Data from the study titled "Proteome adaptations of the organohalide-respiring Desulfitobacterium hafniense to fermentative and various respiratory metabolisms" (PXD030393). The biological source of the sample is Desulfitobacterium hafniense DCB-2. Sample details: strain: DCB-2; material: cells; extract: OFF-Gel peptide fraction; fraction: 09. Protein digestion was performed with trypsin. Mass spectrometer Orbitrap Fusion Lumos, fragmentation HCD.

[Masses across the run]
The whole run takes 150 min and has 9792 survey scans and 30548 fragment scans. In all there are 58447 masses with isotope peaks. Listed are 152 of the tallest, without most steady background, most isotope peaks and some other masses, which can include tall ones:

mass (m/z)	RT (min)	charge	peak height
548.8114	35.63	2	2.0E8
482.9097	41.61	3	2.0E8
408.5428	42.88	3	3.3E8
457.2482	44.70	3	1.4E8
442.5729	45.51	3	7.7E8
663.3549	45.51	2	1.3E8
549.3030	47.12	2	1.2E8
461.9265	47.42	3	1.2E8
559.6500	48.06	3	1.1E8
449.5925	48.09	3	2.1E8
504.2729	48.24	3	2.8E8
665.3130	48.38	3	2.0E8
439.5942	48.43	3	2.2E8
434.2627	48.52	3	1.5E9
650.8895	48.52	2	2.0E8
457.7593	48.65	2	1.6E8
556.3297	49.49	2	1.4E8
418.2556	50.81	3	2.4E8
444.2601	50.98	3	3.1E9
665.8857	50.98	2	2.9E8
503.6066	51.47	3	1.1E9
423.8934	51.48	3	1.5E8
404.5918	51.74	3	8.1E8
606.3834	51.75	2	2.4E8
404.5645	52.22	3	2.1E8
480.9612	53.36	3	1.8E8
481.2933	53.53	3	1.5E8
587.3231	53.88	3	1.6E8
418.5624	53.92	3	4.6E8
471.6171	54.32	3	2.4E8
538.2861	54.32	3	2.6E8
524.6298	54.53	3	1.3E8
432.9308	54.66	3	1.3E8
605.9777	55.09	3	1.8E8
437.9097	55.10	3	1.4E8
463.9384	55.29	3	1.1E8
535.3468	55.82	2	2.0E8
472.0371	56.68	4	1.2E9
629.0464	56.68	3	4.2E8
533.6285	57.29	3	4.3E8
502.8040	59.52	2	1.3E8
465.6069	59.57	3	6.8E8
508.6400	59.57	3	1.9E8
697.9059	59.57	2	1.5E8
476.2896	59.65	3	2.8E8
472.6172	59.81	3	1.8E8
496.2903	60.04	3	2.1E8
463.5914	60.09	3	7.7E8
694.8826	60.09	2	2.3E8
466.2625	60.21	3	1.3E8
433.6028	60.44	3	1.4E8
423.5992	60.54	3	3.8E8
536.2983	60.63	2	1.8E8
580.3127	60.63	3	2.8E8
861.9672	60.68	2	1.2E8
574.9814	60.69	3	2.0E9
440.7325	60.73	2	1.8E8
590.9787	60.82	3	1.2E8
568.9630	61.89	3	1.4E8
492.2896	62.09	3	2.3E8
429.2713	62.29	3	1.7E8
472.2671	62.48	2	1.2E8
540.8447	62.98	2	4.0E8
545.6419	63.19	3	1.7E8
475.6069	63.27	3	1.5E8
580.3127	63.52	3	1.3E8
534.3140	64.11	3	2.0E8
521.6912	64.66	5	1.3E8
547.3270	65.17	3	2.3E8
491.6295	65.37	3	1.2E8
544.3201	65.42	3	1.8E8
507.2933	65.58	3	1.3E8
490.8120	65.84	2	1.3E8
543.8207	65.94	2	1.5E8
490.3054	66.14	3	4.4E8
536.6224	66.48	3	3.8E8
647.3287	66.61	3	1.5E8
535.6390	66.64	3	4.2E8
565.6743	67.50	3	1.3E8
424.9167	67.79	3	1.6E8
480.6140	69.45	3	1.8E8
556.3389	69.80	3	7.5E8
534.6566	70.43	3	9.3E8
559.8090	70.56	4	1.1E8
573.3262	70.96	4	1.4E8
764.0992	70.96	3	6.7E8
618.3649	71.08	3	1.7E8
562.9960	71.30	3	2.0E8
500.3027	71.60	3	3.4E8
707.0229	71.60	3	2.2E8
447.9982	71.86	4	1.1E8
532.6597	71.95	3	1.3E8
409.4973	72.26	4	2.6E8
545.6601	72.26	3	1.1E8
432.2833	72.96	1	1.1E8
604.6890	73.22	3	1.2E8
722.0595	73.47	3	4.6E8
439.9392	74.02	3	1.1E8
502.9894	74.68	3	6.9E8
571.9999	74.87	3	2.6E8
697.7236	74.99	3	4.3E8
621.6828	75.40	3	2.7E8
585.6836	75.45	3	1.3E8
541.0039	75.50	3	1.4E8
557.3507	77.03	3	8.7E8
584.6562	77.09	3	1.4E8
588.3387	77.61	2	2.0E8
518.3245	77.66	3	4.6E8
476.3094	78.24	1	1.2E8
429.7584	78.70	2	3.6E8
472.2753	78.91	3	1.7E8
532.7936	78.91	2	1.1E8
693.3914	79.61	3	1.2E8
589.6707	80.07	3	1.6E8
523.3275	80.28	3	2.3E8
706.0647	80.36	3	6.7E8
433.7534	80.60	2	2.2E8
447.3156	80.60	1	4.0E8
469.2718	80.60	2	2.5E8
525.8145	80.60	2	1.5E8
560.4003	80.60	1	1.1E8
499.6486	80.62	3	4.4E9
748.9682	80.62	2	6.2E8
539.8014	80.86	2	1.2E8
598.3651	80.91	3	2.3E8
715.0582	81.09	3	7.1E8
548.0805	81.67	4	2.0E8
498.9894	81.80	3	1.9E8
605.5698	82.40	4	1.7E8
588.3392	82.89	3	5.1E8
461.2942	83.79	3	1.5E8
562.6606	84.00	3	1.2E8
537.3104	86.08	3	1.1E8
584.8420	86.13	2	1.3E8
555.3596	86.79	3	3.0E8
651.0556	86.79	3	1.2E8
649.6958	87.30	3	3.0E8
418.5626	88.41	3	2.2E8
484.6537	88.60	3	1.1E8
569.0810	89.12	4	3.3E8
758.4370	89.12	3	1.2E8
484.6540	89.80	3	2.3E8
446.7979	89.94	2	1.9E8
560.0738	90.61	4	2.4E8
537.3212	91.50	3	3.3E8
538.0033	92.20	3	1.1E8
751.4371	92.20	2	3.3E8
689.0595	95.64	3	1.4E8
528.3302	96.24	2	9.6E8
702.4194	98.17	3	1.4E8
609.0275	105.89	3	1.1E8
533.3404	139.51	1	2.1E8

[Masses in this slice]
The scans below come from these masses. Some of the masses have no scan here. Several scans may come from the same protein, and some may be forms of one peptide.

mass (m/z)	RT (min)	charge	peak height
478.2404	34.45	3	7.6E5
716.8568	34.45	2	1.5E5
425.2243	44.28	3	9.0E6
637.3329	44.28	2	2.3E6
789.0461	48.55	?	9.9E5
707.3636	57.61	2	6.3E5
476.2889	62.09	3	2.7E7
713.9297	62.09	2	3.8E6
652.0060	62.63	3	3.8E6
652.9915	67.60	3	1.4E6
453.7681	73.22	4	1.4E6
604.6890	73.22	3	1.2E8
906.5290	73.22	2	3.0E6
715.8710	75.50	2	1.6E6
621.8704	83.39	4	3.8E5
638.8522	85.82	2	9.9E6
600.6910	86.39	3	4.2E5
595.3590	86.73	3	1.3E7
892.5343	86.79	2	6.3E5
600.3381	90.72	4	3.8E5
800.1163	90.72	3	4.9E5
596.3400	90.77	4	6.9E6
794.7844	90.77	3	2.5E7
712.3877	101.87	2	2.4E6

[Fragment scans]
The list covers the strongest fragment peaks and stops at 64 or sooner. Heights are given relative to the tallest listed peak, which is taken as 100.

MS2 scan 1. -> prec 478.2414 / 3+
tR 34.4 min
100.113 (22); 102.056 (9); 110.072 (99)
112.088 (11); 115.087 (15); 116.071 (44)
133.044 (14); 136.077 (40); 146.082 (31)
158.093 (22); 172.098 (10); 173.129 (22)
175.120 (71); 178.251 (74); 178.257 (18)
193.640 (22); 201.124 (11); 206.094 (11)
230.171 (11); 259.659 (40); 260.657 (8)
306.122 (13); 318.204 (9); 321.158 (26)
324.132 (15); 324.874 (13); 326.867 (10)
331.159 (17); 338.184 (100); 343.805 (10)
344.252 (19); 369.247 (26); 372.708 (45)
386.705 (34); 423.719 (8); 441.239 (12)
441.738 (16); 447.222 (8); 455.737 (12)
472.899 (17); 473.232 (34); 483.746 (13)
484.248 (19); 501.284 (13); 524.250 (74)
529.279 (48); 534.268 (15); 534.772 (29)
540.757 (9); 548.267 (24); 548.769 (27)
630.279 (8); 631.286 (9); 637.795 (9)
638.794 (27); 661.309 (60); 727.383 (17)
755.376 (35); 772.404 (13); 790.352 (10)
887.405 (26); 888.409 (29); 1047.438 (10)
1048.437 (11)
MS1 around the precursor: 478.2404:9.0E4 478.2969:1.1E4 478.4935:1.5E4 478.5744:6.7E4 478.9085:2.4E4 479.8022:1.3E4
Fragment assignments: y(1) (175.120), y(2) (338.184), y(4) (524.250), y(5) (661.309), y(5) 2+ (331.159), y(6) (790.352), y(7) (887.405), y(8) (1047.438), b(1) 2+ (193.640), b(4) (772.404), b(4) 2+ (386.705), b(6) 2+ (483.746), b(7) 2+ (548.267), y(1)-NH3 (158.093), y(2)-NH3 (321.158), b(2)-NH3 (529.279), b(4)-NH3 (755.376), internal EHG-H2O (306.122), internal EHG (324.132), imm(E) (102.056), imm(H) (110.072), imm(R-NH3) (112.088), imm(C(cam)) (133.044), imm(Y) (136.077), cleaved tag (230.171), b(7) 2+ M+1 (548.769), y(7) M+1 (888.409), y(8) M+1 (1048.437)
Interpretation: [+229.1629]-RC[+57.0215]PEHGEYR (0.99)
From: Radical SAM domain protein (Dhaf_3141, B8G0A3)

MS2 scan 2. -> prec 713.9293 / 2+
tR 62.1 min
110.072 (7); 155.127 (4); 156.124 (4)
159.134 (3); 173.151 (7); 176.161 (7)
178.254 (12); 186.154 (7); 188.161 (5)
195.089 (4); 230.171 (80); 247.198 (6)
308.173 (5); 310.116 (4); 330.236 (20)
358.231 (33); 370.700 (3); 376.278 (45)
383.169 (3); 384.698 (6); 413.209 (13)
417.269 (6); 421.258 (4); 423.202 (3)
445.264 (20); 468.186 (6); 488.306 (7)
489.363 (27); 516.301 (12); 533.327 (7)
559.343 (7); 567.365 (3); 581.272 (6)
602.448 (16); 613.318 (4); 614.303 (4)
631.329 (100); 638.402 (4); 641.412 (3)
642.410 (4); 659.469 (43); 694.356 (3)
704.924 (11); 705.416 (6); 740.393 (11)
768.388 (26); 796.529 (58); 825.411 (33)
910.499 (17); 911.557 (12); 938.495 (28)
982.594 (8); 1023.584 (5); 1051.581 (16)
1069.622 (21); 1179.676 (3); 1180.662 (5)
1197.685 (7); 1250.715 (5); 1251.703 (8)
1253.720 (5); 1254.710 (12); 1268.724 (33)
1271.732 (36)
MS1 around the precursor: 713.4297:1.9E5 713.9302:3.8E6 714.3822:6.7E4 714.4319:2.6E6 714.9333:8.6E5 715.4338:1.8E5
Fragment assignments: y(1) (376.278), y(2) (489.363), y(3) (602.448), y(4) (659.469), y(4) 2+ (330.236), y(5) (796.529), y(6) (911.557), y(7) (982.594), y(8) (1069.622), b(1) (358.231), b(2) (445.264), b(3) (516.301), b(4) (631.329), b(5) (768.388), b(5) 2+ (384.698), b(6) (825.411), b(6) 2+ (413.209), b(7) (938.495), b(8) (1051.581), b(4)-H2O (613.318), b(4)-NH3 (614.303), a(2) (417.269), a(3) (488.306), a(5) (740.393), a(7) (910.499), a(8) (1023.584), prec-H2O 2+ (704.924), prec-NH3 2+ (705.416), internal HG (195.089), internal HGL (308.173), internal DHG (310.116), internal HGLL (421.258), internal DHGL (423.202), imm(H) (110.072), cleaved tag (230.171)
Interpretation: [+229.1629]-QSADHGLLK[+229.1629] (0.99)
From: Methyl-accepting chemotaxis sensory transducer (Dhaf_3136, B8G098)

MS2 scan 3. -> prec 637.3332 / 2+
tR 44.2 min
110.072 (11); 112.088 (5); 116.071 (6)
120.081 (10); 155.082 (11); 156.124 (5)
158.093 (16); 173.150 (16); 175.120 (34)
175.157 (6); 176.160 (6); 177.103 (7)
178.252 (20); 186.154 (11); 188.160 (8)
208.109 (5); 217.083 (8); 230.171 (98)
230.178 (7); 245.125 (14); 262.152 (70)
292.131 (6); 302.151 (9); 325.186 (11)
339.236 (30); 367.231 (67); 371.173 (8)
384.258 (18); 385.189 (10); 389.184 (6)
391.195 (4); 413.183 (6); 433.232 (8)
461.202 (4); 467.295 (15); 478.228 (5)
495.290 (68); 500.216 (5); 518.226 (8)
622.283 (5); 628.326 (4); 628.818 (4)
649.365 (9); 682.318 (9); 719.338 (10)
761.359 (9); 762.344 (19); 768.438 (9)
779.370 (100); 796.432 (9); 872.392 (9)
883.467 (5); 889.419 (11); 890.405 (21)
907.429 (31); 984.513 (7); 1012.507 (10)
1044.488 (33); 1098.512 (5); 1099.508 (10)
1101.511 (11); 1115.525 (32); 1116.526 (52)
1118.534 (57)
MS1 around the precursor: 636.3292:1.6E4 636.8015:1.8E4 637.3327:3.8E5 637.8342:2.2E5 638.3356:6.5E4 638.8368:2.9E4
Fragment assignments: y(1) (175.120), y(2) (262.152), y(3) (391.195), y(4) (478.228), y(6) (682.318), y(7) (779.370), y(8) (907.429), b(1) (367.231), b(2) (495.290), b(4) (649.365), b(4) 2+ (325.186), b(5) (796.432), b(6) (883.467), b(7) (1012.507), y(1)-NH3 (158.093), y(2)-NH3 (245.125), y(4)-NH3 (461.202), y(7)-H2O (761.359), y(7)-NH3 (762.344), y(8)-H2O (889.419), y(8)-NH3 (890.405), b(6)-H2O 2+ (433.232), a(1) (339.236), a(2) (467.295), a(5) (768.438), a(7) (984.513), prec-H2O 2+ (628.326), prec-NH3 2+ (628.818), internal PG (155.082), internal SE (217.083), internal GFS (292.131), internal PGF (302.151), internal PGFS (389.184), internal PGFSE (518.226), imm(H) (110.072), imm(R-NH3) (112.088), imm(F) (120.081), cleaved tag (230.171)
Interpretation: [+229.1629]-HQPGFSESR (0.99)
From: FAD dependent oxidoreductase (Dhaf_3145, B8G1B5)

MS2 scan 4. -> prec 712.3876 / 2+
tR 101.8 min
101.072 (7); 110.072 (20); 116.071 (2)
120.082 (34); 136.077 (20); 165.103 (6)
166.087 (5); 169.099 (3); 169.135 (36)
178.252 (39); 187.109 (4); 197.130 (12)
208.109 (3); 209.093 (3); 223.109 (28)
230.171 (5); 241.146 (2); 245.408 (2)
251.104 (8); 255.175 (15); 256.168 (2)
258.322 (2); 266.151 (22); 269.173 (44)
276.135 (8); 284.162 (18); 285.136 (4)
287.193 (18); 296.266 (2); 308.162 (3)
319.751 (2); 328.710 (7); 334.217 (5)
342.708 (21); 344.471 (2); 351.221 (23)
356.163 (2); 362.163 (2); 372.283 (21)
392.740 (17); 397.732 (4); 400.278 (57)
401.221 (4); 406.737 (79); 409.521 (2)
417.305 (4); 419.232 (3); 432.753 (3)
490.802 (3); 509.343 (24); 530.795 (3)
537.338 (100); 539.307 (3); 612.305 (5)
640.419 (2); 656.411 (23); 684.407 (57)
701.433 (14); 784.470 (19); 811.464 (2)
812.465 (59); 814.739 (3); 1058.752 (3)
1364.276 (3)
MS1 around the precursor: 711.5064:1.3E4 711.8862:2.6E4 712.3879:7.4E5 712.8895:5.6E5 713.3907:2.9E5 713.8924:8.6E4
Fragment assignments: y(1) (166.087), y(5) (612.305), b(1) (287.193), b(2) (400.278), b(3) (537.338), b(4) (684.407), b(5) (812.465), b(5) 2+ (406.737), b(5)-H2O 2+ (397.732), b(8)-H2O 2+ (539.307), a(2) (372.283), a(3) (509.343), a(4) (656.411), a(5) (784.470), internal VS-H2O (169.099), internal PV-CO (169.135), internal VS (187.109), internal PV (197.130), internal SY-CO (223.109), internal SY (251.104), internal PVS-H2O (266.151), internal FQ (276.135), internal PVS (284.162), internal HF (285.136), imm(Q) (101.072), imm(H) (110.072), imm(F) (120.082), imm(Y) (136.077), cleaved tag (230.171)
Interpretation: [+229.1629]-GIHFQPVSYF (0.98)
From: Radical SAM domain protein (Dhaf_3141, B8G0A3)

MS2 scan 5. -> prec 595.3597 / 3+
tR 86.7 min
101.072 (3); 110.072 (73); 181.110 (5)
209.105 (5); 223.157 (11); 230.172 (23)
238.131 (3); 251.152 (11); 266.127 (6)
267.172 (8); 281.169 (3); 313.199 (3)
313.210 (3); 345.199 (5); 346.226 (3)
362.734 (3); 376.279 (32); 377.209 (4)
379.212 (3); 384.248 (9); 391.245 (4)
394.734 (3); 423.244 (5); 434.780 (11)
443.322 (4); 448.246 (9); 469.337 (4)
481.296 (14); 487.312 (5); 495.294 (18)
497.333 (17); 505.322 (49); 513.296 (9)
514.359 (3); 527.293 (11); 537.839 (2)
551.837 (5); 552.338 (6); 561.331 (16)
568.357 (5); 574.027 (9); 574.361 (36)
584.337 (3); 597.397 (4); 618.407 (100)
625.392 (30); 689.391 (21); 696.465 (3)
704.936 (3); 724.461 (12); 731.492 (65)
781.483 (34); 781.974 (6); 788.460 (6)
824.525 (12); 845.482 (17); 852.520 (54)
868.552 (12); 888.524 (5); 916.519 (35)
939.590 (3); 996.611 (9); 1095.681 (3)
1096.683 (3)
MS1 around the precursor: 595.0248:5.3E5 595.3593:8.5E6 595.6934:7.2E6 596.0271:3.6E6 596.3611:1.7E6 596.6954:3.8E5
Fragment assignments: y(1) (376.279), y(2) (505.322), y(3) (618.407), y(4) (731.492), y(5) (868.552), y(5) 2+ (434.780), y(6) (939.590), y(7) (996.611), y(8) (1095.681), b(1) (377.209), b(2) (448.246), b(3) (561.331), b(4) (689.391), b(5) (788.460), b(6) (845.482), b(7) (916.519), b(8) 2+ (527.293), y(2)-H2O (487.312), b(2)-CH4SO (384.248), b(3)-CH4SO (497.333), b(4)-CH4SO (625.392), b(5)-CH4SO (724.461), b(6)-CH4SO (781.483), b(7)-CH4SO (852.520), a(7) (888.524), prec-CH4SO 3+ (574.027), internal AH-CO (181.110), internal AH (209.105), internal HL-CO (223.157), internal HL (251.152), internal GAH (266.127), internal GAHL (379.212), imm(Q) (101.072), imm(H) (110.072), cleaved tag (230.172), y(8) M+1 (1096.683)
Interpretation: [+229.1629]-M[+15.9949]AIQVGAHLLEK[+229.1629] (0.99)
From: Alanine dehydrogenase (Dhaf_2068, B8FRW7)

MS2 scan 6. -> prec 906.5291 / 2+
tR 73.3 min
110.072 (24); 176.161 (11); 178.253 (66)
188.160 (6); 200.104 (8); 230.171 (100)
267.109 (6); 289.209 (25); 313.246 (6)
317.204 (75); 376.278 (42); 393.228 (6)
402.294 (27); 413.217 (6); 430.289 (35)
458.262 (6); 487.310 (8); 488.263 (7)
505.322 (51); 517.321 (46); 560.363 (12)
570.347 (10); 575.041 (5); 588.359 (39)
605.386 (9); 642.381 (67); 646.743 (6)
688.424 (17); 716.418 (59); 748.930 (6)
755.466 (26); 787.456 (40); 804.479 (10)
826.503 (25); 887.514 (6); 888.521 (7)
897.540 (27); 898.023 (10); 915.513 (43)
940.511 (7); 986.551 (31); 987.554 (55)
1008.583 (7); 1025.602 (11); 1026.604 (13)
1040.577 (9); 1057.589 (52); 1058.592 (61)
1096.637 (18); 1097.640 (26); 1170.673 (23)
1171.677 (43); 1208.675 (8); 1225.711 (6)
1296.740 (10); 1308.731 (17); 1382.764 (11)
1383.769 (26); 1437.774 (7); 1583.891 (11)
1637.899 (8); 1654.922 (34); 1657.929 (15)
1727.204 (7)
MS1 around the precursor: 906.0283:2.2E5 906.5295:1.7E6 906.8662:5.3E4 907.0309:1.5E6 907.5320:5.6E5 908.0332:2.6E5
Fragment assignments: y(1) (376.278), y(2) (505.322), y(3) (642.381), y(4) (755.466), y(5) (826.503), y(6) (897.540), y(7) (1025.602), y(8) (1096.637), y(11) (1382.764), b(1) (317.204), b(2) (430.289), b(3) (517.321), b(4) (588.359), b(5) (716.418), b(6) (787.456), b(7) (915.513), b(8) (986.551), b(9) (1057.589), b(10) (1170.673), y(2)-H2O (487.310), y(7)-NH3 (1008.583), b(4)-H2O (570.347), a(1) (289.209), a(2) (402.294), a(4) (560.363), a(5) (688.424), a(7) (887.514), prec-NH3 2+ (898.023), internal AQ (200.104), internal HE (267.109), internal AALH (393.228), imm(H) (110.072), cleaved tag (230.171), y(7) M+1 (1026.604), b(9) M+1 (1058.592)
Interpretation: [+229.1629]-SISAQAQAALHEK[+229.1629] (0.99)
From: Binding-protein-dependent transport systems inner membrane component (Dhaf_3020, B8FZY2)

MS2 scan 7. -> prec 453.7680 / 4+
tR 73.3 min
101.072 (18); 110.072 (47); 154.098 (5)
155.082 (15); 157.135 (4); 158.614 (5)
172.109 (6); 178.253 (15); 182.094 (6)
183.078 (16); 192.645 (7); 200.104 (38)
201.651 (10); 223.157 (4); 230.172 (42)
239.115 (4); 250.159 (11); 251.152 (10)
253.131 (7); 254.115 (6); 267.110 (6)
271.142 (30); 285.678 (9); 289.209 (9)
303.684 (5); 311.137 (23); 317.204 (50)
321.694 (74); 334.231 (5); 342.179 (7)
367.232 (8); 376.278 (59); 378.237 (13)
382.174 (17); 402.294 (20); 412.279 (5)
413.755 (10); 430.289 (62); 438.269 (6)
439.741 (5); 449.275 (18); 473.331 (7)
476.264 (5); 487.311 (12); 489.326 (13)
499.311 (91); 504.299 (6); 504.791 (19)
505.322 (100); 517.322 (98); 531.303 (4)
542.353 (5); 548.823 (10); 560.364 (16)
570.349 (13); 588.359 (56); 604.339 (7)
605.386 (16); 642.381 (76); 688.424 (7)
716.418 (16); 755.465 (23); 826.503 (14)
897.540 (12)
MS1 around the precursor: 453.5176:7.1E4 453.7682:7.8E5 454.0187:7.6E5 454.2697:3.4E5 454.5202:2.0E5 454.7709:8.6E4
The same neutral mass as scan 6, at another charge and at about the same time. Shared peaks include that scan's b(4), b(5), y(1), y(2), y(3), y(4), y(5) and y(6).
Fragment assignments: y(1) (376.278), y(2) (505.322), y(3) (642.381), y(3) 2+ (321.694), y(4) (755.465), y(4) 2+ (378.237), y(5) (826.503), y(5) 2+ (413.755), y(6) (897.540), y(6) 2+ (449.275), y(8) 2+ (548.823), b(1) (317.204), b(2) (430.289), b(3) (517.322), b(4) (588.359), b(5) (716.418), y(2)-H2O (487.311), y(7)-H2O 2+ (504.299), y(7)-NH3 2+ (504.791), y(9)-NH3 2+ (604.339), b(2)-H2O (412.279), b(3)-H2O (499.311), b(4)-H2O (570.349), a(1) (289.209), a(2) (402.294), a(3) (489.326), a(4) (560.364), a(5) (688.424), internal AQ-CO (172.109), internal AQ (200.104), internal LH-CO (223.157), internal HE-CO (239.115), internal LH (251.152), internal HE (267.110), internal AQA (271.142), internal AQAA (342.179), imm(Q) (101.072), imm(H) (110.072), cleaved tag (230.172)
Interpretation: [+229.1629]-SISAQAQAALHEK[+229.1629] (0.99)
From: Binding-protein-dependent transport systems inner membrane component (Dhaf_3020, B8FZY2)

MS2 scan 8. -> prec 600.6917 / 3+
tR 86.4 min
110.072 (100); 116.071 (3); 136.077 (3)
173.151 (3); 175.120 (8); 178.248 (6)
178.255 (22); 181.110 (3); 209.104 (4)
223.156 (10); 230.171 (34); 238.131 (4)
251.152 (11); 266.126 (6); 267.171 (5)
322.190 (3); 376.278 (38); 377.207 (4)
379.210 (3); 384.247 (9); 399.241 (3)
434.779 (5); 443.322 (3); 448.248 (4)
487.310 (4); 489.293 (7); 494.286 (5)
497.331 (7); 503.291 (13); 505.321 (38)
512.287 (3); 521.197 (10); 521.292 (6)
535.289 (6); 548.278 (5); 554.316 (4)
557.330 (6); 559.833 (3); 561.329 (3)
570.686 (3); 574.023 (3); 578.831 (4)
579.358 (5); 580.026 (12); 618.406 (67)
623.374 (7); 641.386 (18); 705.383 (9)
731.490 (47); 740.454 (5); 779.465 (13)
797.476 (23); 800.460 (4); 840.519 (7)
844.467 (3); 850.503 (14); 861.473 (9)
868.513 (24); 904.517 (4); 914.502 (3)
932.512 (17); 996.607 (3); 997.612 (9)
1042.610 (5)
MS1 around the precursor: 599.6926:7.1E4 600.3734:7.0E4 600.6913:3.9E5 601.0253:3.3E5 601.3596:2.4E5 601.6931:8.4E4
Against scan 5, this peptide measures about 16.00 Da heavier. Recurring here: scan 5's y(1), y(2), y(3), y(4), y(5) 2+ and y(7). Shifted by that mass, divided by the ion's charge: scan 5's b(4) to 705.383, b(6) to 861.473, b(7) to 932.512, b(8) 2+ to 535.289.
Fragment assignments: y(1) (376.278), y(2) (505.321), y(3) (618.406), y(4) (731.490), y(5) 2+ (434.779), y(7) (996.607), b(4) (705.383), b(6) (861.473), b(7) (932.512), b(8) 2+ (535.289), y(2)-H2O (487.310), b(7)-H2O (914.502), a(7) (904.517), internal AH-CO (181.110), internal AH (209.104), internal HL-CO (223.156), internal HL (251.152), internal GAH (266.126), internal AHL (322.190), internal GAHL (379.210), imm(H) (110.072), cleaved tag (230.171)
Interpretation: [+229.1629]-M[+31.9898]AIQVGAHLLEK[+229.1629] (0.85)
From: Alanine dehydrogenase (Dhaf_2068, B8FRW7)

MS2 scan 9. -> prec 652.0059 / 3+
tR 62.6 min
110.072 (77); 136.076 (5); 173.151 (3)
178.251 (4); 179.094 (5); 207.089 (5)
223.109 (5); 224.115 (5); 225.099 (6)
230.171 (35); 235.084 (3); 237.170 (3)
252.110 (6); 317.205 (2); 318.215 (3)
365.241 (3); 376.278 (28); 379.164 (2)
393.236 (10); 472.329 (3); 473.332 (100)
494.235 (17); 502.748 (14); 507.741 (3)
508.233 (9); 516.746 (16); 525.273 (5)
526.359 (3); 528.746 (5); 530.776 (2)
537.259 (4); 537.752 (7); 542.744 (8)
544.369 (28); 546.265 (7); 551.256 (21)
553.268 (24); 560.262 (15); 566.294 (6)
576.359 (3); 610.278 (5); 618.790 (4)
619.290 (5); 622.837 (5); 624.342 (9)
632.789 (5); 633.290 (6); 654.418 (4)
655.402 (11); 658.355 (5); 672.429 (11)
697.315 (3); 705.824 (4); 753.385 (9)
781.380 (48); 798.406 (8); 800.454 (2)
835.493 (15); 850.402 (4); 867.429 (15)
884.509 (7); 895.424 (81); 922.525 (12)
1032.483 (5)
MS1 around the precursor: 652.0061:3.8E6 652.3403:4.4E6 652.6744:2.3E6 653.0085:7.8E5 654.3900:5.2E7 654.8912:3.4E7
Fragment assignments: y(1) (376.278), y(2) (473.332), y(2) 2+ (237.170), y(3) (544.369), y(4) (672.429), y(5) (835.493), y(6) (922.525), b(1) (393.236), b(2) (553.268), b(4) (781.380), b(5) (895.424), b(6) (1032.483), b(6) 2+ (516.746), b(7) 2+ (560.262), b(9) 2+ (705.824), y(3)-H2O (526.359), y(4)-H2O (654.418), y(4)-NH3 (655.402), b(6)-H2O 2+ (507.741), b(6)-NH3 2+ (508.233), b(7)-H2O 2+ (551.256), b(8)-H2O 2+ (632.789), b(9)-NH3 2+ (697.315), a(1) (365.241), a(2) (525.273), a(3) (624.342), a(4) (753.385), a(5) (867.429), internal HS-H2O (207.089), internal NH-CO (224.115), internal HS (225.099), internal NH (252.110), internal SYQ (379.164), imm(H) (110.072), imm(Y) (136.076), cleaved tag (230.171), b(8)-H2O 2+ M+1 (633.290)
Interpretation: [+229.1629]-YC[+57.0215]VENHSYQAPK[+229.1629] (0.99)
From: FAD dependent oxidoreductase (Dhaf_3145, B8G1B5)

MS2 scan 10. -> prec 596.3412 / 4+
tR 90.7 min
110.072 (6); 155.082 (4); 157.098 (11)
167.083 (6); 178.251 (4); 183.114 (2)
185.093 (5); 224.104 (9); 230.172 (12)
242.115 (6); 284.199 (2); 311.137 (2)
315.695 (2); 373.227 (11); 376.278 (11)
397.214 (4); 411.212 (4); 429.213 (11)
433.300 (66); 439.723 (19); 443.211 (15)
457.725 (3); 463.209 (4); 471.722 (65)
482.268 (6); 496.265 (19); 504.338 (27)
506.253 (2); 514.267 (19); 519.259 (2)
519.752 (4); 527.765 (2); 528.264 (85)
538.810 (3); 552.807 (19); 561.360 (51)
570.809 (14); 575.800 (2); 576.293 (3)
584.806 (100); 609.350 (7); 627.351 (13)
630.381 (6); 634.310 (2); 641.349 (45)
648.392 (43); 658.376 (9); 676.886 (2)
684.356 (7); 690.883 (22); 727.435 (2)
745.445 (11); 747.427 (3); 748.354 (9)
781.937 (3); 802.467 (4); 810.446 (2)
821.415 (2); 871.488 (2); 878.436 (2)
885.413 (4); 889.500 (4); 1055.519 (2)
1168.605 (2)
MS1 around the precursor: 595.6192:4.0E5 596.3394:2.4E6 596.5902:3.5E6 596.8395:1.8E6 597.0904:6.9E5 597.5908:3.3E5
Fragment assignments: y(1) (376.278), y(2) (433.300), y(3) (504.338), y(4) (561.360), y(5) (648.392), y(6) (745.445), y(6) 2+ (373.227), y(7) (802.467), y(8) (889.500), b(2) (506.253), b(3) (634.310), b(4) (748.354), b(5) (885.413), b(5) 2+ (443.211), b(6) 2+ (471.722), b(7) (1055.519), b(7) 2+ (528.264), b(8) (1168.605), b(8) 2+ (584.806), b(9) 2+ (641.349), b(10) 2+ (690.883), b(11) 2+ (747.427), y(5)-H2O (630.381), y(5)-H2O 2+ (315.695), y(6)-H2O (727.435), y(8)-H2O (871.488), b(4)-CH4SO (684.356), b(5)-CH4SO (821.415), b(6)-CH4SO (878.436), b(6)-NH3 2+ (463.209), b(7)-H2O 2+ (519.259), b(7)-NH3 2+ (519.752), b(8)-H2O 2+ (575.800), b(8)-NH3 2+ (576.293), b(12)-H2O 2+ (781.937), b(13)-H2O 2+ (810.446), internal GP (155.082), internal PS-CO (157.098), internal PS-H2O (167.083), internal PS (185.093), internal SGP-H2O (224.104), internal SGP (242.115), internal GLL (284.199), imm(H) (110.072), cleaved tag (230.172)
Interpretation: [+229.1629]-M[+15.9949]EQNHGLLIVLSGPSGAGK[+229.1629] (0.99)
From: Guanylate kinase (gmk, Q24TX4)

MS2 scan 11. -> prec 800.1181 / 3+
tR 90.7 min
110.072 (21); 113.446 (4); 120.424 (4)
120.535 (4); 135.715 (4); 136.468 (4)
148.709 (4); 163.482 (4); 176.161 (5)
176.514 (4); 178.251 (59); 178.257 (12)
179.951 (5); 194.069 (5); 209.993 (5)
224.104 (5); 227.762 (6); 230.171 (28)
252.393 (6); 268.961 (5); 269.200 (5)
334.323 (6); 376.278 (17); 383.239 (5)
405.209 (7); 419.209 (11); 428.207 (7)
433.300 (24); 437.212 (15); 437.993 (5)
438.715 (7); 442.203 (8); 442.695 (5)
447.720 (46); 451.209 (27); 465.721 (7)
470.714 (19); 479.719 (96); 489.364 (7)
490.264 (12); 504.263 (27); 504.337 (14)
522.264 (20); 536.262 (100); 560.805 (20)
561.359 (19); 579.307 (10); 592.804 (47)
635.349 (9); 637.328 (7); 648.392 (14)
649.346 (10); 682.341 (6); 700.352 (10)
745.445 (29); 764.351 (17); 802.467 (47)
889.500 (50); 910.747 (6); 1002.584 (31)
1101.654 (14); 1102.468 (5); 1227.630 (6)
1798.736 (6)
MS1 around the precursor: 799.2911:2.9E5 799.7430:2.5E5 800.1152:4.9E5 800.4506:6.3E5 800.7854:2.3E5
Compared with scan 10, this peptide measures about 16.00 Da heavier. Shared peaks include scan 10's y(1), y(2), y(3), y(4), y(5), y(6), y(7) and y(8). Moved by the same mass, divided by the ion's charge: that scan's b(4) to 764.351, b(5) 2+ to 451.209, b(6) 2+ to 479.719, b(7) 2+ to 536.262, b(8) 2+ to 592.804.
Fragment assignments: y(1) (376.278), y(2) (433.300), y(3) (504.337), y(4) (561.359), y(5) (648.392), y(6) (745.445), y(7) (802.467), y(8) (889.500), y(9) (1002.584), y(10) (1101.654), b(4) (764.351), b(5) 2+ (451.209), b(6) 2+ (479.719), b(7) 2+ (536.262), b(8) 2+ (592.804), b(9) 2+ (649.346), b(5)-H2O 2+ (442.203), b(5)-NH3 2+ (442.695), b(6)-H2O 2+ (470.714), imm(H) (110.072), cleaved tag (230.171)
Interpretation: [+229.1629]-M[+31.9898]EQNHGLLIVLSGPSGAGK[+229.1629] (0.85)
From: Guanylate kinase (gmk, Q24TX4)

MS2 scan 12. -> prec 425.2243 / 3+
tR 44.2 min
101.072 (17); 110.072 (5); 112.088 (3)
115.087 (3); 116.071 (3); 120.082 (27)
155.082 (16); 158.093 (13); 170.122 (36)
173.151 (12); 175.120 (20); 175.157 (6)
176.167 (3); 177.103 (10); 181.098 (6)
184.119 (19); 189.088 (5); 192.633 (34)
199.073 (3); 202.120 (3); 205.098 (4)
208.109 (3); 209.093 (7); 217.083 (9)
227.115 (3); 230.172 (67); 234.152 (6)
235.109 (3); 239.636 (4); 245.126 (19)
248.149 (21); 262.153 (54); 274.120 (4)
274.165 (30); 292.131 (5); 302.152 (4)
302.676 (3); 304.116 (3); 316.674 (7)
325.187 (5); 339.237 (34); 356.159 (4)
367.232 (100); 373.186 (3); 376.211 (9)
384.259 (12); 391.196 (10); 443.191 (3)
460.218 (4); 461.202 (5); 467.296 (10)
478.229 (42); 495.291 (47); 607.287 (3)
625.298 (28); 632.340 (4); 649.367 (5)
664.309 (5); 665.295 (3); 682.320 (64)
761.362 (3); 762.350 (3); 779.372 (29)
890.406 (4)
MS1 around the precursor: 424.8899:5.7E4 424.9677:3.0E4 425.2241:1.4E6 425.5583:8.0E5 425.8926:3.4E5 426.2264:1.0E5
The same neutral mass as scan 3, in a different charge state and at about the same time. Recurring here: that scan's b(4), b(4) 2+, y(1), y(2), y(3), y(4), y(6) and y(7).
Fragment assignments: y(1) (175.120), y(2) (262.153), y(3) (391.196), y(4) (478.229), y(5) (625.298), y(6) (682.320), y(7) (779.372), b(1) (367.232), b(1) 2+ (184.119), b(2) (495.291), b(2) 2+ (248.149), b(4) (649.367), b(4) 2+ (325.187), y(1)-NH3 (158.093), y(2)-NH3 (245.126), y(3)-H2O (373.186), y(4)-H2O (460.218), y(4)-NH3 (461.202), y(5)-H2O (607.287), y(6)-H2O (664.309), y(6)-NH3 (665.295), y(7)-H2O (761.362), y(7)-NH3 (762.350), y(8)-NH3 (890.406), b(2)-NH3 2+ (239.636), b(4)-NH3 (632.340), b(4)-NH3 2+ (316.674), a(1) (339.237), a(2) (467.296), internal PG (155.082), internal GF-CO (177.103), internal SE-CO (189.088), internal SE-H2O (199.073), internal GF (205.098), internal SE (217.083), internal FS (235.109), internal GFS-H2O (274.120), internal GFS (292.131), internal PGF (302.152), internal SES (304.116), imm(Q) (101.072), imm(H) (110.072), imm(R-NH3) (112.088), imm(F) (120.082), cleaved tag (230.172)
Interpretation: [+229.1629]-HQPGFSESR (0.99)
From: FAD dependent oxidoreductase (Dhaf_3145, B8G1B5)

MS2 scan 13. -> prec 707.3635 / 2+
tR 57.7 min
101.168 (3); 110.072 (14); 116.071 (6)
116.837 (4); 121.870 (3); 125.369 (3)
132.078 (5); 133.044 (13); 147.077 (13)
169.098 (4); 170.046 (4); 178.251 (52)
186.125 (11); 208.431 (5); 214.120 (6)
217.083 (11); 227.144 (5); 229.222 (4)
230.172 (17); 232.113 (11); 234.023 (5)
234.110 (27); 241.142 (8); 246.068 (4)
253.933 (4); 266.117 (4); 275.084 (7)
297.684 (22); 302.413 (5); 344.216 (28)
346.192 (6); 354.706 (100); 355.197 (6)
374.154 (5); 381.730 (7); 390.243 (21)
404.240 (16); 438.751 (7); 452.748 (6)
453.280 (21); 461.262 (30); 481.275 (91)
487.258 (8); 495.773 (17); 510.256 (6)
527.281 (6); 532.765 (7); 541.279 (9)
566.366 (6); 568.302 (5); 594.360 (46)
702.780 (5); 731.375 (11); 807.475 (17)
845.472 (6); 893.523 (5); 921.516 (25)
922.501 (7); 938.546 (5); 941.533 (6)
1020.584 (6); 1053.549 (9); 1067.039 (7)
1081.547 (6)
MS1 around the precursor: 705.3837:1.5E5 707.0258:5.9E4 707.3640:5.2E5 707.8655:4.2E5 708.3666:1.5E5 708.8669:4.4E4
Fragment assignments: y(1) (147.077), y(2) (234.110), b(1) (344.216), b(2) (481.275), b(3) (594.360), b(5) (807.475), b(5) 2+ (404.240), b(6) (921.516), b(6) 2+ (461.262), b(7) (1081.547), b(7) 2+ (541.279), y(2)-NH3 (217.083), b(6)-NH3 2+ (452.748), b(7)-NH3 2+ (532.765), a(2) (453.280), a(3) (566.366), a(6) (893.523), a(7) (1053.549), internal NV-CO (186.125), internal NV (214.120), internal NC[+57.0215] (275.084), internal VNC[+57.0215] (374.154), imm(H) (110.072), imm(C(cam)) (133.044), cleaved tag (230.172)
Interpretation: [+229.1629]-NHINVNC[+57.0215]VSQ (0.99)
From: aspartate kinase (Dhaf_3243, B8G1K9)

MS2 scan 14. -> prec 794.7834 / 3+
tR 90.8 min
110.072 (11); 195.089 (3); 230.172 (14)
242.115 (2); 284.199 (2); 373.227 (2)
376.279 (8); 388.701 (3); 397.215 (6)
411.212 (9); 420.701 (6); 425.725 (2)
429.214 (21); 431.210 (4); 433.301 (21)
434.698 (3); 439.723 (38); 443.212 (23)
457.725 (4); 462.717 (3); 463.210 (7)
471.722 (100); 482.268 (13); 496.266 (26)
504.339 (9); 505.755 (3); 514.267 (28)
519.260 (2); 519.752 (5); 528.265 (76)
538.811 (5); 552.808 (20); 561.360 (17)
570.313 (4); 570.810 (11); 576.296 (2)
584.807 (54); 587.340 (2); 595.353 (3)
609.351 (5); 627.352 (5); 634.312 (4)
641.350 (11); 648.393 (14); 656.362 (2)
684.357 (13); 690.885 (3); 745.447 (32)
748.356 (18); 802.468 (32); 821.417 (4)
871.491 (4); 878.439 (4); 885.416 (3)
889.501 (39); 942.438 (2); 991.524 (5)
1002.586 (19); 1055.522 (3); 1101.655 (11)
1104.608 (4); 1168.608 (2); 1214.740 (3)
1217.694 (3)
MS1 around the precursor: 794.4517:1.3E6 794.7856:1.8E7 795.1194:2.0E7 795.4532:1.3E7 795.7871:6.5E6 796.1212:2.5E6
The same neutral mass as scan 10, at another charge and at about the same time. Shared peaks include scan 10's y(2), y(3), y(4), y(5), y(6), y(6) 2+, y(7) and y(8).
Fragment assignments: y(1) (376.279), y(2) (433.301), y(3) (504.339), y(4) (561.360), y(5) (648.393), y(6) (745.447), y(6) 2+ (373.227), y(7) (802.468), y(8) (889.501), y(9) (1002.586), y(10) (1101.655), y(11) (1214.740), b(3) (634.312), b(4) (748.356), b(5) (885.416), b(5) 2+ (443.212), b(6) (942.438), b(6) 2+ (471.722), b(7) (1055.522), b(7) 2+ (528.265), b(8) (1168.608), b(8) 2+ (584.807), b(9) 2+ (641.350), b(10) 2+ (690.885), y(8)-H2O (871.491), b(3)-CH4SO (570.313), b(4)-CH4SO (684.357), b(5)-CH4SO (821.417), b(5)-NH3 2+ (434.698), b(6)-CH4SO (878.439), b(6)-H2O 2+ (462.717), b(6)-NH3 2+ (463.210), b(7)-CH4SO (991.524), b(7)-H2O 2+ (519.260), b(7)-NH3 2+ (519.752), b(8)-CH4SO (1104.608), b(8)-NH3 2+ (576.296), b(9)-CH4SO (1217.694), internal HG (195.089), internal SGP (242.115), internal GLL (284.199), imm(H) (110.072), cleaved tag (230.172)
Interpretation: [+229.1629]-M[+15.9949]EQNHGLLIVLSGPSGAGK[+229.1629] (0.99)
From: Guanylate kinase (gmk, Q24TX4)

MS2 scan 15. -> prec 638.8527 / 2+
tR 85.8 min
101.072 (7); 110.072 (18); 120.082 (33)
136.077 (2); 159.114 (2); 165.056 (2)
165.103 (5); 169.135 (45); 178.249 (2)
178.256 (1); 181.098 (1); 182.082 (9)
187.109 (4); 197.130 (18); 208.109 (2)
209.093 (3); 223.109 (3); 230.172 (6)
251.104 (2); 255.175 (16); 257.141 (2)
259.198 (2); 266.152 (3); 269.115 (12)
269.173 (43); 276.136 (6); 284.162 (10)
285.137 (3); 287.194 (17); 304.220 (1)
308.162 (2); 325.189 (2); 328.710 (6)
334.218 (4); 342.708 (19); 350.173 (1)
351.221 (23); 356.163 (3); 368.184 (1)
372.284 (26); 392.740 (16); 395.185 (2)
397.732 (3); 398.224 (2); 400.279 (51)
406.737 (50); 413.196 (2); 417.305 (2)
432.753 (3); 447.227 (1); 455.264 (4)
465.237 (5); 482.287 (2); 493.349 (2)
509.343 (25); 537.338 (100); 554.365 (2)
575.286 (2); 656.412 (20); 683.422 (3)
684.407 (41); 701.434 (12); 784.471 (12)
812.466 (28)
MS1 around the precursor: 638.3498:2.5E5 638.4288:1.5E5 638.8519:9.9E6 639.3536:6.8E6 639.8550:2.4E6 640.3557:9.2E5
Against scan 4, the neutral mass is about 147.07 Da lighter. Shared peaks include that scan's b(1), b(2), b(3), b(4), b(5) and b(5) 2+. Shifted by that mass: that scan's y(5) to 465.237 (y(4) here).
Fragment assignments: y(1) (182.082), y(2) (269.115), y(3) (368.184), y(4) (465.237), b(1) (287.194), b(2) (400.279), b(3) (537.338), b(4) (684.407), b(4) 2+ (342.708), b(5) (812.466), b(5) 2+ (406.737), b(6) 2+ (455.264), y(2)-H2O (251.104), y(3)-H2O (350.173), y(4)-H2O (447.227), y(5)-H2O (575.286), b(5)-H2O 2+ (397.732), b(5)-NH3 2+ (398.224), a(1) (259.198), a(2) (372.284), a(3) (509.343), a(4) (656.412), a(5) (784.471), internal VS-CO (159.114), internal PV-CO (169.135), internal VS (187.109), internal PV (197.130), internal HF-CO (257.141), internal PVS-H2O (266.152), internal FQ (276.136), internal PVS (284.162), internal HF (285.137), internal QPV (325.189), internal HFQ (413.196), imm(Q) (101.072), imm(H) (110.072), imm(F) (120.082), imm(Y) (136.077), cleaved tag (230.172)
Interpretation: [+229.1629]-GIHFQPVSY (0.99)
From: Radical SAM domain protein (Dhaf_3141, B8G0A3)

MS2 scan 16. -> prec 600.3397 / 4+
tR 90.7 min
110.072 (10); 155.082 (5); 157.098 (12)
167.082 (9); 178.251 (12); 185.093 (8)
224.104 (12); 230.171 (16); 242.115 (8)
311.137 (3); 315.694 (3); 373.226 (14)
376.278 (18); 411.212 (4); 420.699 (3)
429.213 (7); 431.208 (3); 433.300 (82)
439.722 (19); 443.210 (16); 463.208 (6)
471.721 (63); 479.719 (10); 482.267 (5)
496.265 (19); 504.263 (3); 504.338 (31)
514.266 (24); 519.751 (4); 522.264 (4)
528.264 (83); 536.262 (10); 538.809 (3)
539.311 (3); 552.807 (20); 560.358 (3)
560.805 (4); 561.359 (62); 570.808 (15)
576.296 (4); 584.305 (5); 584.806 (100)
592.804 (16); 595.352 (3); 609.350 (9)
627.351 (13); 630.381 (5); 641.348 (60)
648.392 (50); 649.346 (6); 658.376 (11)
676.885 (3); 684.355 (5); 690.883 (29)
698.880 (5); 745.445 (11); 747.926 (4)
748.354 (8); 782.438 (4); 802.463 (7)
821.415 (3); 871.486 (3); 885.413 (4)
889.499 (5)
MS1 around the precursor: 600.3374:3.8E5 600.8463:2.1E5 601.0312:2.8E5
The same neutral mass as scan 11, in a different charge state and at about the same time. Shared peaks include scan 11's y(1), y(2), y(3), y(4), y(5), y(6), y(7) and y(8).
Fragment assignments: y(1) (376.278), y(2) (433.300), y(3) (504.338), y(4) (561.359), y(5) (648.392), y(6) (745.445), y(6) 2+ (373.226), y(7) (802.463), y(8) (889.499), b(6) 2+ (479.719), b(7) 2+ (536.262), b(8) 2+ (592.804), b(9) 2+ (649.346), b(10) 2+ (698.880), y(5)-H2O (630.381), y(5)-H2O 2+ (315.694), y(8)-H2O (871.486), internal SGP-H2O (224.104), internal SGP (242.115), imm(H) (110.072), cleaved tag (230.171)
Interpretation: [+229.1629]-M[+31.9898]EQNHGLLIVLSGPSGAGK[+229.1629] (0.90)
From: Guanylate kinase (gmk, Q24TX4)

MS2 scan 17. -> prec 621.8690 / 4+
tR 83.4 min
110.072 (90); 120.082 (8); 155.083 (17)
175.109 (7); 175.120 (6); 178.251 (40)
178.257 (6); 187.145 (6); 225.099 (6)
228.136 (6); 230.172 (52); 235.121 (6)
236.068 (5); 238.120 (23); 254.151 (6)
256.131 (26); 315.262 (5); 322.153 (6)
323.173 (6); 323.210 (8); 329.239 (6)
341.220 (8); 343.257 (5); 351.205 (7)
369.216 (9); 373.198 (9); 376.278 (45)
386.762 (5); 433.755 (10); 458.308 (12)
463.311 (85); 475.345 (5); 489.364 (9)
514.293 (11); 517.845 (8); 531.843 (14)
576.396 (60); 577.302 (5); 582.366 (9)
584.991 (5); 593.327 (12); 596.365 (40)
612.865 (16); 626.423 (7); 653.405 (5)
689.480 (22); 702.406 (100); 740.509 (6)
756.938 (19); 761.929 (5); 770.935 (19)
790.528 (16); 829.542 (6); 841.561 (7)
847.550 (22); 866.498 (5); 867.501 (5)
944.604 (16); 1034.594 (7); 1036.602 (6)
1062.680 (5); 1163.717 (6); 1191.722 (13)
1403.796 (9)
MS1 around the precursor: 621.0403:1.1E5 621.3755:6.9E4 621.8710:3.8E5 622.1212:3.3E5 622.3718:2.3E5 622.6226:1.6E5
Fragment assignments: y(1) (376.278), y(2) (463.311), y(3) (576.396), y(4) (689.480), y(5) (790.528), y(6) (847.550), y(7) (944.604), b(1) (343.257), b(4) 2+ (458.308), b(5) (1062.680), b(5) 2+ (531.843), b(6) (1191.722), b(6) 2+ (596.365), b(8) (1403.796), b(8) 2+ (702.406), b(9) 2+ (770.935), b(9) 3+ (514.293), y(5)-H2O 2+ (386.762), y(6)-H2O (829.542), b(9)-H2O 2+ (761.929), a(1) (315.262), internal PG (155.083), internal HP (235.121), internal PGT-H2O (238.120), internal PGT (256.131), internal PGTL (369.216), imm(H) (110.072), imm(F) (120.082), cleaved tag (230.172)
Interpretation: [+229.1629]-LK[+229.1629]NTFEPDHPGTLISK[+229.1629] (0.99)
From: aspartate kinase (Dhaf_3243, B8G1K9)

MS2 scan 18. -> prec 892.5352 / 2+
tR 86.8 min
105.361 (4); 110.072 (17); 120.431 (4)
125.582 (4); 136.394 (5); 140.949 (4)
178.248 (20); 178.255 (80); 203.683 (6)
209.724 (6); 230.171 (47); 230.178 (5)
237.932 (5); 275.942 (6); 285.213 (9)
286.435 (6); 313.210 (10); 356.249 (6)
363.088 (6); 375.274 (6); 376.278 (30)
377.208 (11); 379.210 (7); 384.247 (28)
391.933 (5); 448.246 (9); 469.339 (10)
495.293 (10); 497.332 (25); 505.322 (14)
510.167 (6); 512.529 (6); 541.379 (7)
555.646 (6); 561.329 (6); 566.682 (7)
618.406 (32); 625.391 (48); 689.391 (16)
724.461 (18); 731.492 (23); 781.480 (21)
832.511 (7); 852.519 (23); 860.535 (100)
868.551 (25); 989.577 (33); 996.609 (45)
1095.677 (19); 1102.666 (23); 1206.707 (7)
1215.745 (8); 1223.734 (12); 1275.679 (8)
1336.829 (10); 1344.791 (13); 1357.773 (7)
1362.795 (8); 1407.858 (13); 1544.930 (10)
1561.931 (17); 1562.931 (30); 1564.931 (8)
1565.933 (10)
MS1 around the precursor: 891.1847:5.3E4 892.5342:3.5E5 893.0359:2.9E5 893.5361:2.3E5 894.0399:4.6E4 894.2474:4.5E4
The same neutral mass as scan 5, in a different charge state and at about the same time. Shared peaks include that scan's b(4), y(1), y(2), y(3), y(4), y(5), y(7) and y(8).
Fragment assignments: y(1) (376.278), y(2) (505.322), y(3) (618.406), y(4) (731.492), y(5) (868.551), y(7) (996.609), y(8) (1095.677), y(9) (1223.734), y(10) (1336.829), y(11) (1407.858), b(1) (377.208), b(2) (448.246), b(3) (561.329), b(4) (689.391), y(9)-NH3 (1206.707), b(2)-CH4SO (384.247), b(3)-CH4SO (497.332), b(4)-CH4SO (625.391), b(5)-CH4SO (724.461), b(6)-CH4SO (781.480), b(7)-CH4SO (852.519), b(8)-CH4SO (989.577), b(9)-CH4SO (1102.666), b(10)-CH4SO (1215.745), b(11)-CH4SO (1344.791), prec-CH4SO 2+ (860.535), internal GAHL (379.210), imm(H) (110.072), cleaved tag (230.171)
Interpretation: [+229.1629]-M[+15.9949]AIQVGAHLLEK[+229.1629] (0.99)
From: Alanine dehydrogenase (Dhaf_2068, B8FRW7)

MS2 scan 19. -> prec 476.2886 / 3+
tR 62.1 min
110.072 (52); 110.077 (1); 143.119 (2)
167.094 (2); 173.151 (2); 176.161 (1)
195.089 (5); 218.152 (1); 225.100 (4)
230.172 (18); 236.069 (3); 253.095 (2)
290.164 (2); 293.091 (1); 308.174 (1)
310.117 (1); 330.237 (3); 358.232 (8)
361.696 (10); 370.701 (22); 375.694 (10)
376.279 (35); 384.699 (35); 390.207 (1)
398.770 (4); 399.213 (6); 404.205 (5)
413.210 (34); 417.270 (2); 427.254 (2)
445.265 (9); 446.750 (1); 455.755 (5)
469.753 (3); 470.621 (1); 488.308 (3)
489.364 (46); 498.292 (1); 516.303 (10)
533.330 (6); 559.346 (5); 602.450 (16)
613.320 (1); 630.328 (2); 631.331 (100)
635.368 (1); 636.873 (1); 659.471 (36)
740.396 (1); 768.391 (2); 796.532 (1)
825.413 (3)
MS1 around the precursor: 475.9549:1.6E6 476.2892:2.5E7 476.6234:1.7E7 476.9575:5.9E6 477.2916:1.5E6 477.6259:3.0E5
The same neutral mass as scan 2, in a different charge state and at about the same time. The peaks in common include that scan's b(6), b(6) 2+, y(1), y(2), y(3), y(4), y(4) 2+ and y(5).
Fragment assignments: y(1) (376.279), y(2) (489.364), y(3) (602.450), y(4) (659.471), y(4) 2+ (330.237), y(5) (796.532), y(5) 2+ (398.770), b(1) (358.232), b(2) (445.265), b(3) (516.303), b(4) (631.331), b(5) (768.391), b(5) 2+ (384.699), b(6) (825.413), b(6) 2+ (413.210), b(7) 2+ (469.753), b(2)-H2O (427.254), b(3)-H2O (498.292), b(4)-H2O (613.320), b(5)-H2O 2+ (375.694), b(6)-H2O 2+ (404.205), a(2) (417.270), a(3) (488.308), a(5) (740.396), internal HG-CO (167.094), internal HG (195.089), internal DH-CO (225.100), internal DH (253.095), internal HGL (308.174), internal DHG (310.117), imm(H) (110.072), cleaved tag (230.172)
Interpretation: [+229.1629]-QSADHGLLK[+229.1629] (0.99)
From: Methyl-accepting chemotaxis sensory transducer (Dhaf_3136, B8G098)

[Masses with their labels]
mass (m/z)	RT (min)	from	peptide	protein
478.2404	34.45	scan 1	[+229.1629]-RC[+57.0215]PEHGEYR	Radical SAM domain protein (B8G0A3)
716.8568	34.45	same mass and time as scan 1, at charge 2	[+229.1629]-RC[+57.0215]PEHGEYR	Radical SAM domain protein (B8G0A3)
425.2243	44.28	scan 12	[+229.1629]-HQPGFSESR	FAD dependent oxidoreductase (B8G1B5)
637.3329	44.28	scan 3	[+229.1629]-HQPGFSESR	FAD dependent oxidoreductase (B8G1B5)
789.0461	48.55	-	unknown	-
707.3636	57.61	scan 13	[+229.1629]-NHINVNC[+57.0215]VSQ	aspartate kinase (B8G1K9)
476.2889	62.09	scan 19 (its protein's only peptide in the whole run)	[+229.1629]-QSADHGLLK[+229.1629]	Methyl-accepting chemotaxis sensory transducer (B8G098) (rests on one peptide)
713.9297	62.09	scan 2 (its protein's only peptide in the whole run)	[+229.1629]-QSADHGLLK[+229.1629]	Methyl-accepting chemotaxis sensory transducer (B8G098) (rests on one peptide)
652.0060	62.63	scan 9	[+229.1629]-YC[+57.0215]VENHSYQAPK[+229.1629]	FAD dependent oxidoreductase (B8G1B5)
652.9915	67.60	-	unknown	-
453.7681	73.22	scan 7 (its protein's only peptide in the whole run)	[+229.1629]-SISAQAQAALHEK[+229.1629]	Binding-protein-dependent transport systems inner membrane component (B8FZY2) (rests on one peptide)
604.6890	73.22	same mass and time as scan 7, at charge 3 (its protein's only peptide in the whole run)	[+229.1629]-SISAQAQAALHEK[+229.1629]	Binding-protein-dependent transport systems inner membrane component (B8FZY2) (rests on one peptide)
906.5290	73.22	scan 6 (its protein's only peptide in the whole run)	[+229.1629]-SISAQAQAALHEK[+229.1629]	Binding-protein-dependent transport systems inner membrane component (B8FZY2) (rests on one peptide)
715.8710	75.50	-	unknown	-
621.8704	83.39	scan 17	[+229.1629]-LK[+229.1629]NTFEPDHPGTLISK[+229.1629]	aspartate kinase (B8G1K9)
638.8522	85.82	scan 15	[+229.1629]-GIHFQPVSY	Radical SAM domain protein (B8G0A3)
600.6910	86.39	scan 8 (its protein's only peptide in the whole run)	[+229.1629]-M[+31.9898]AIQVGAHLLEK[+229.1629]	Alanine dehydrogenase (B8FRW7) (rests on one peptide)
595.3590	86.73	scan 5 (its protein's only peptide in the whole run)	[+229.1629]-M[+15.9949]AIQVGAHLLEK[+229.1629]	Alanine dehydrogenase (B8FRW7) (rests on one peptide)
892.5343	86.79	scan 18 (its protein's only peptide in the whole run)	[+229.1629]-M[+15.9949]AIQVGAHLLEK[+229.1629]	Alanine dehydrogenase (B8FRW7) (rests on one peptide)
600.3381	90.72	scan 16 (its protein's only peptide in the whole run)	[+229.1629]-M[+31.9898]EQNHGLLIVLSGPSGAGK[+229.1629]	gmk (rests on one peptide)
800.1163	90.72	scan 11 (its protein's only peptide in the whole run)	[+229.1629]-M[+31.9898]EQNHGLLIVLSGPSGAGK[+229.1629]	gmk (rests on one peptide)
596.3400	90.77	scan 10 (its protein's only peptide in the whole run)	[+229.1629]-M[+15.9949]EQNHGLLIVLSGPSGAGK[+229.1629]	gmk (rests on one peptide)
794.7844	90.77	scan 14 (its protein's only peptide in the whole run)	[+229.1629]-M[+15.9949]EQNHGLLIVLSGPSGAGK[+229.1629]	gmk (rests on one peptide)
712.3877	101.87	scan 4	[+229.1629]-GIHFQPVSYF	Radical SAM domain protein (B8G0A3)

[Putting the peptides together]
- Scans 1, 4 and 15: 3 peptides of Radical SAM domain protein (Dhaf_3141, B8G0A3). These scans cover residues 36-44 and 265-274 of its 441 residues.
- Scans 3, 9 and 12: 2 peptides of FAD dependent oxidoreductase (Dhaf_3145, B8G1B5). These scans cover residues 93-104 and 421-429 of its 769 residues.
- Scans 13 and 17: 2 peptides of aspartate kinase (Dhaf_3243, B8G1K9). These scans cover residues 292-307 and 421-430 of its 460 residues.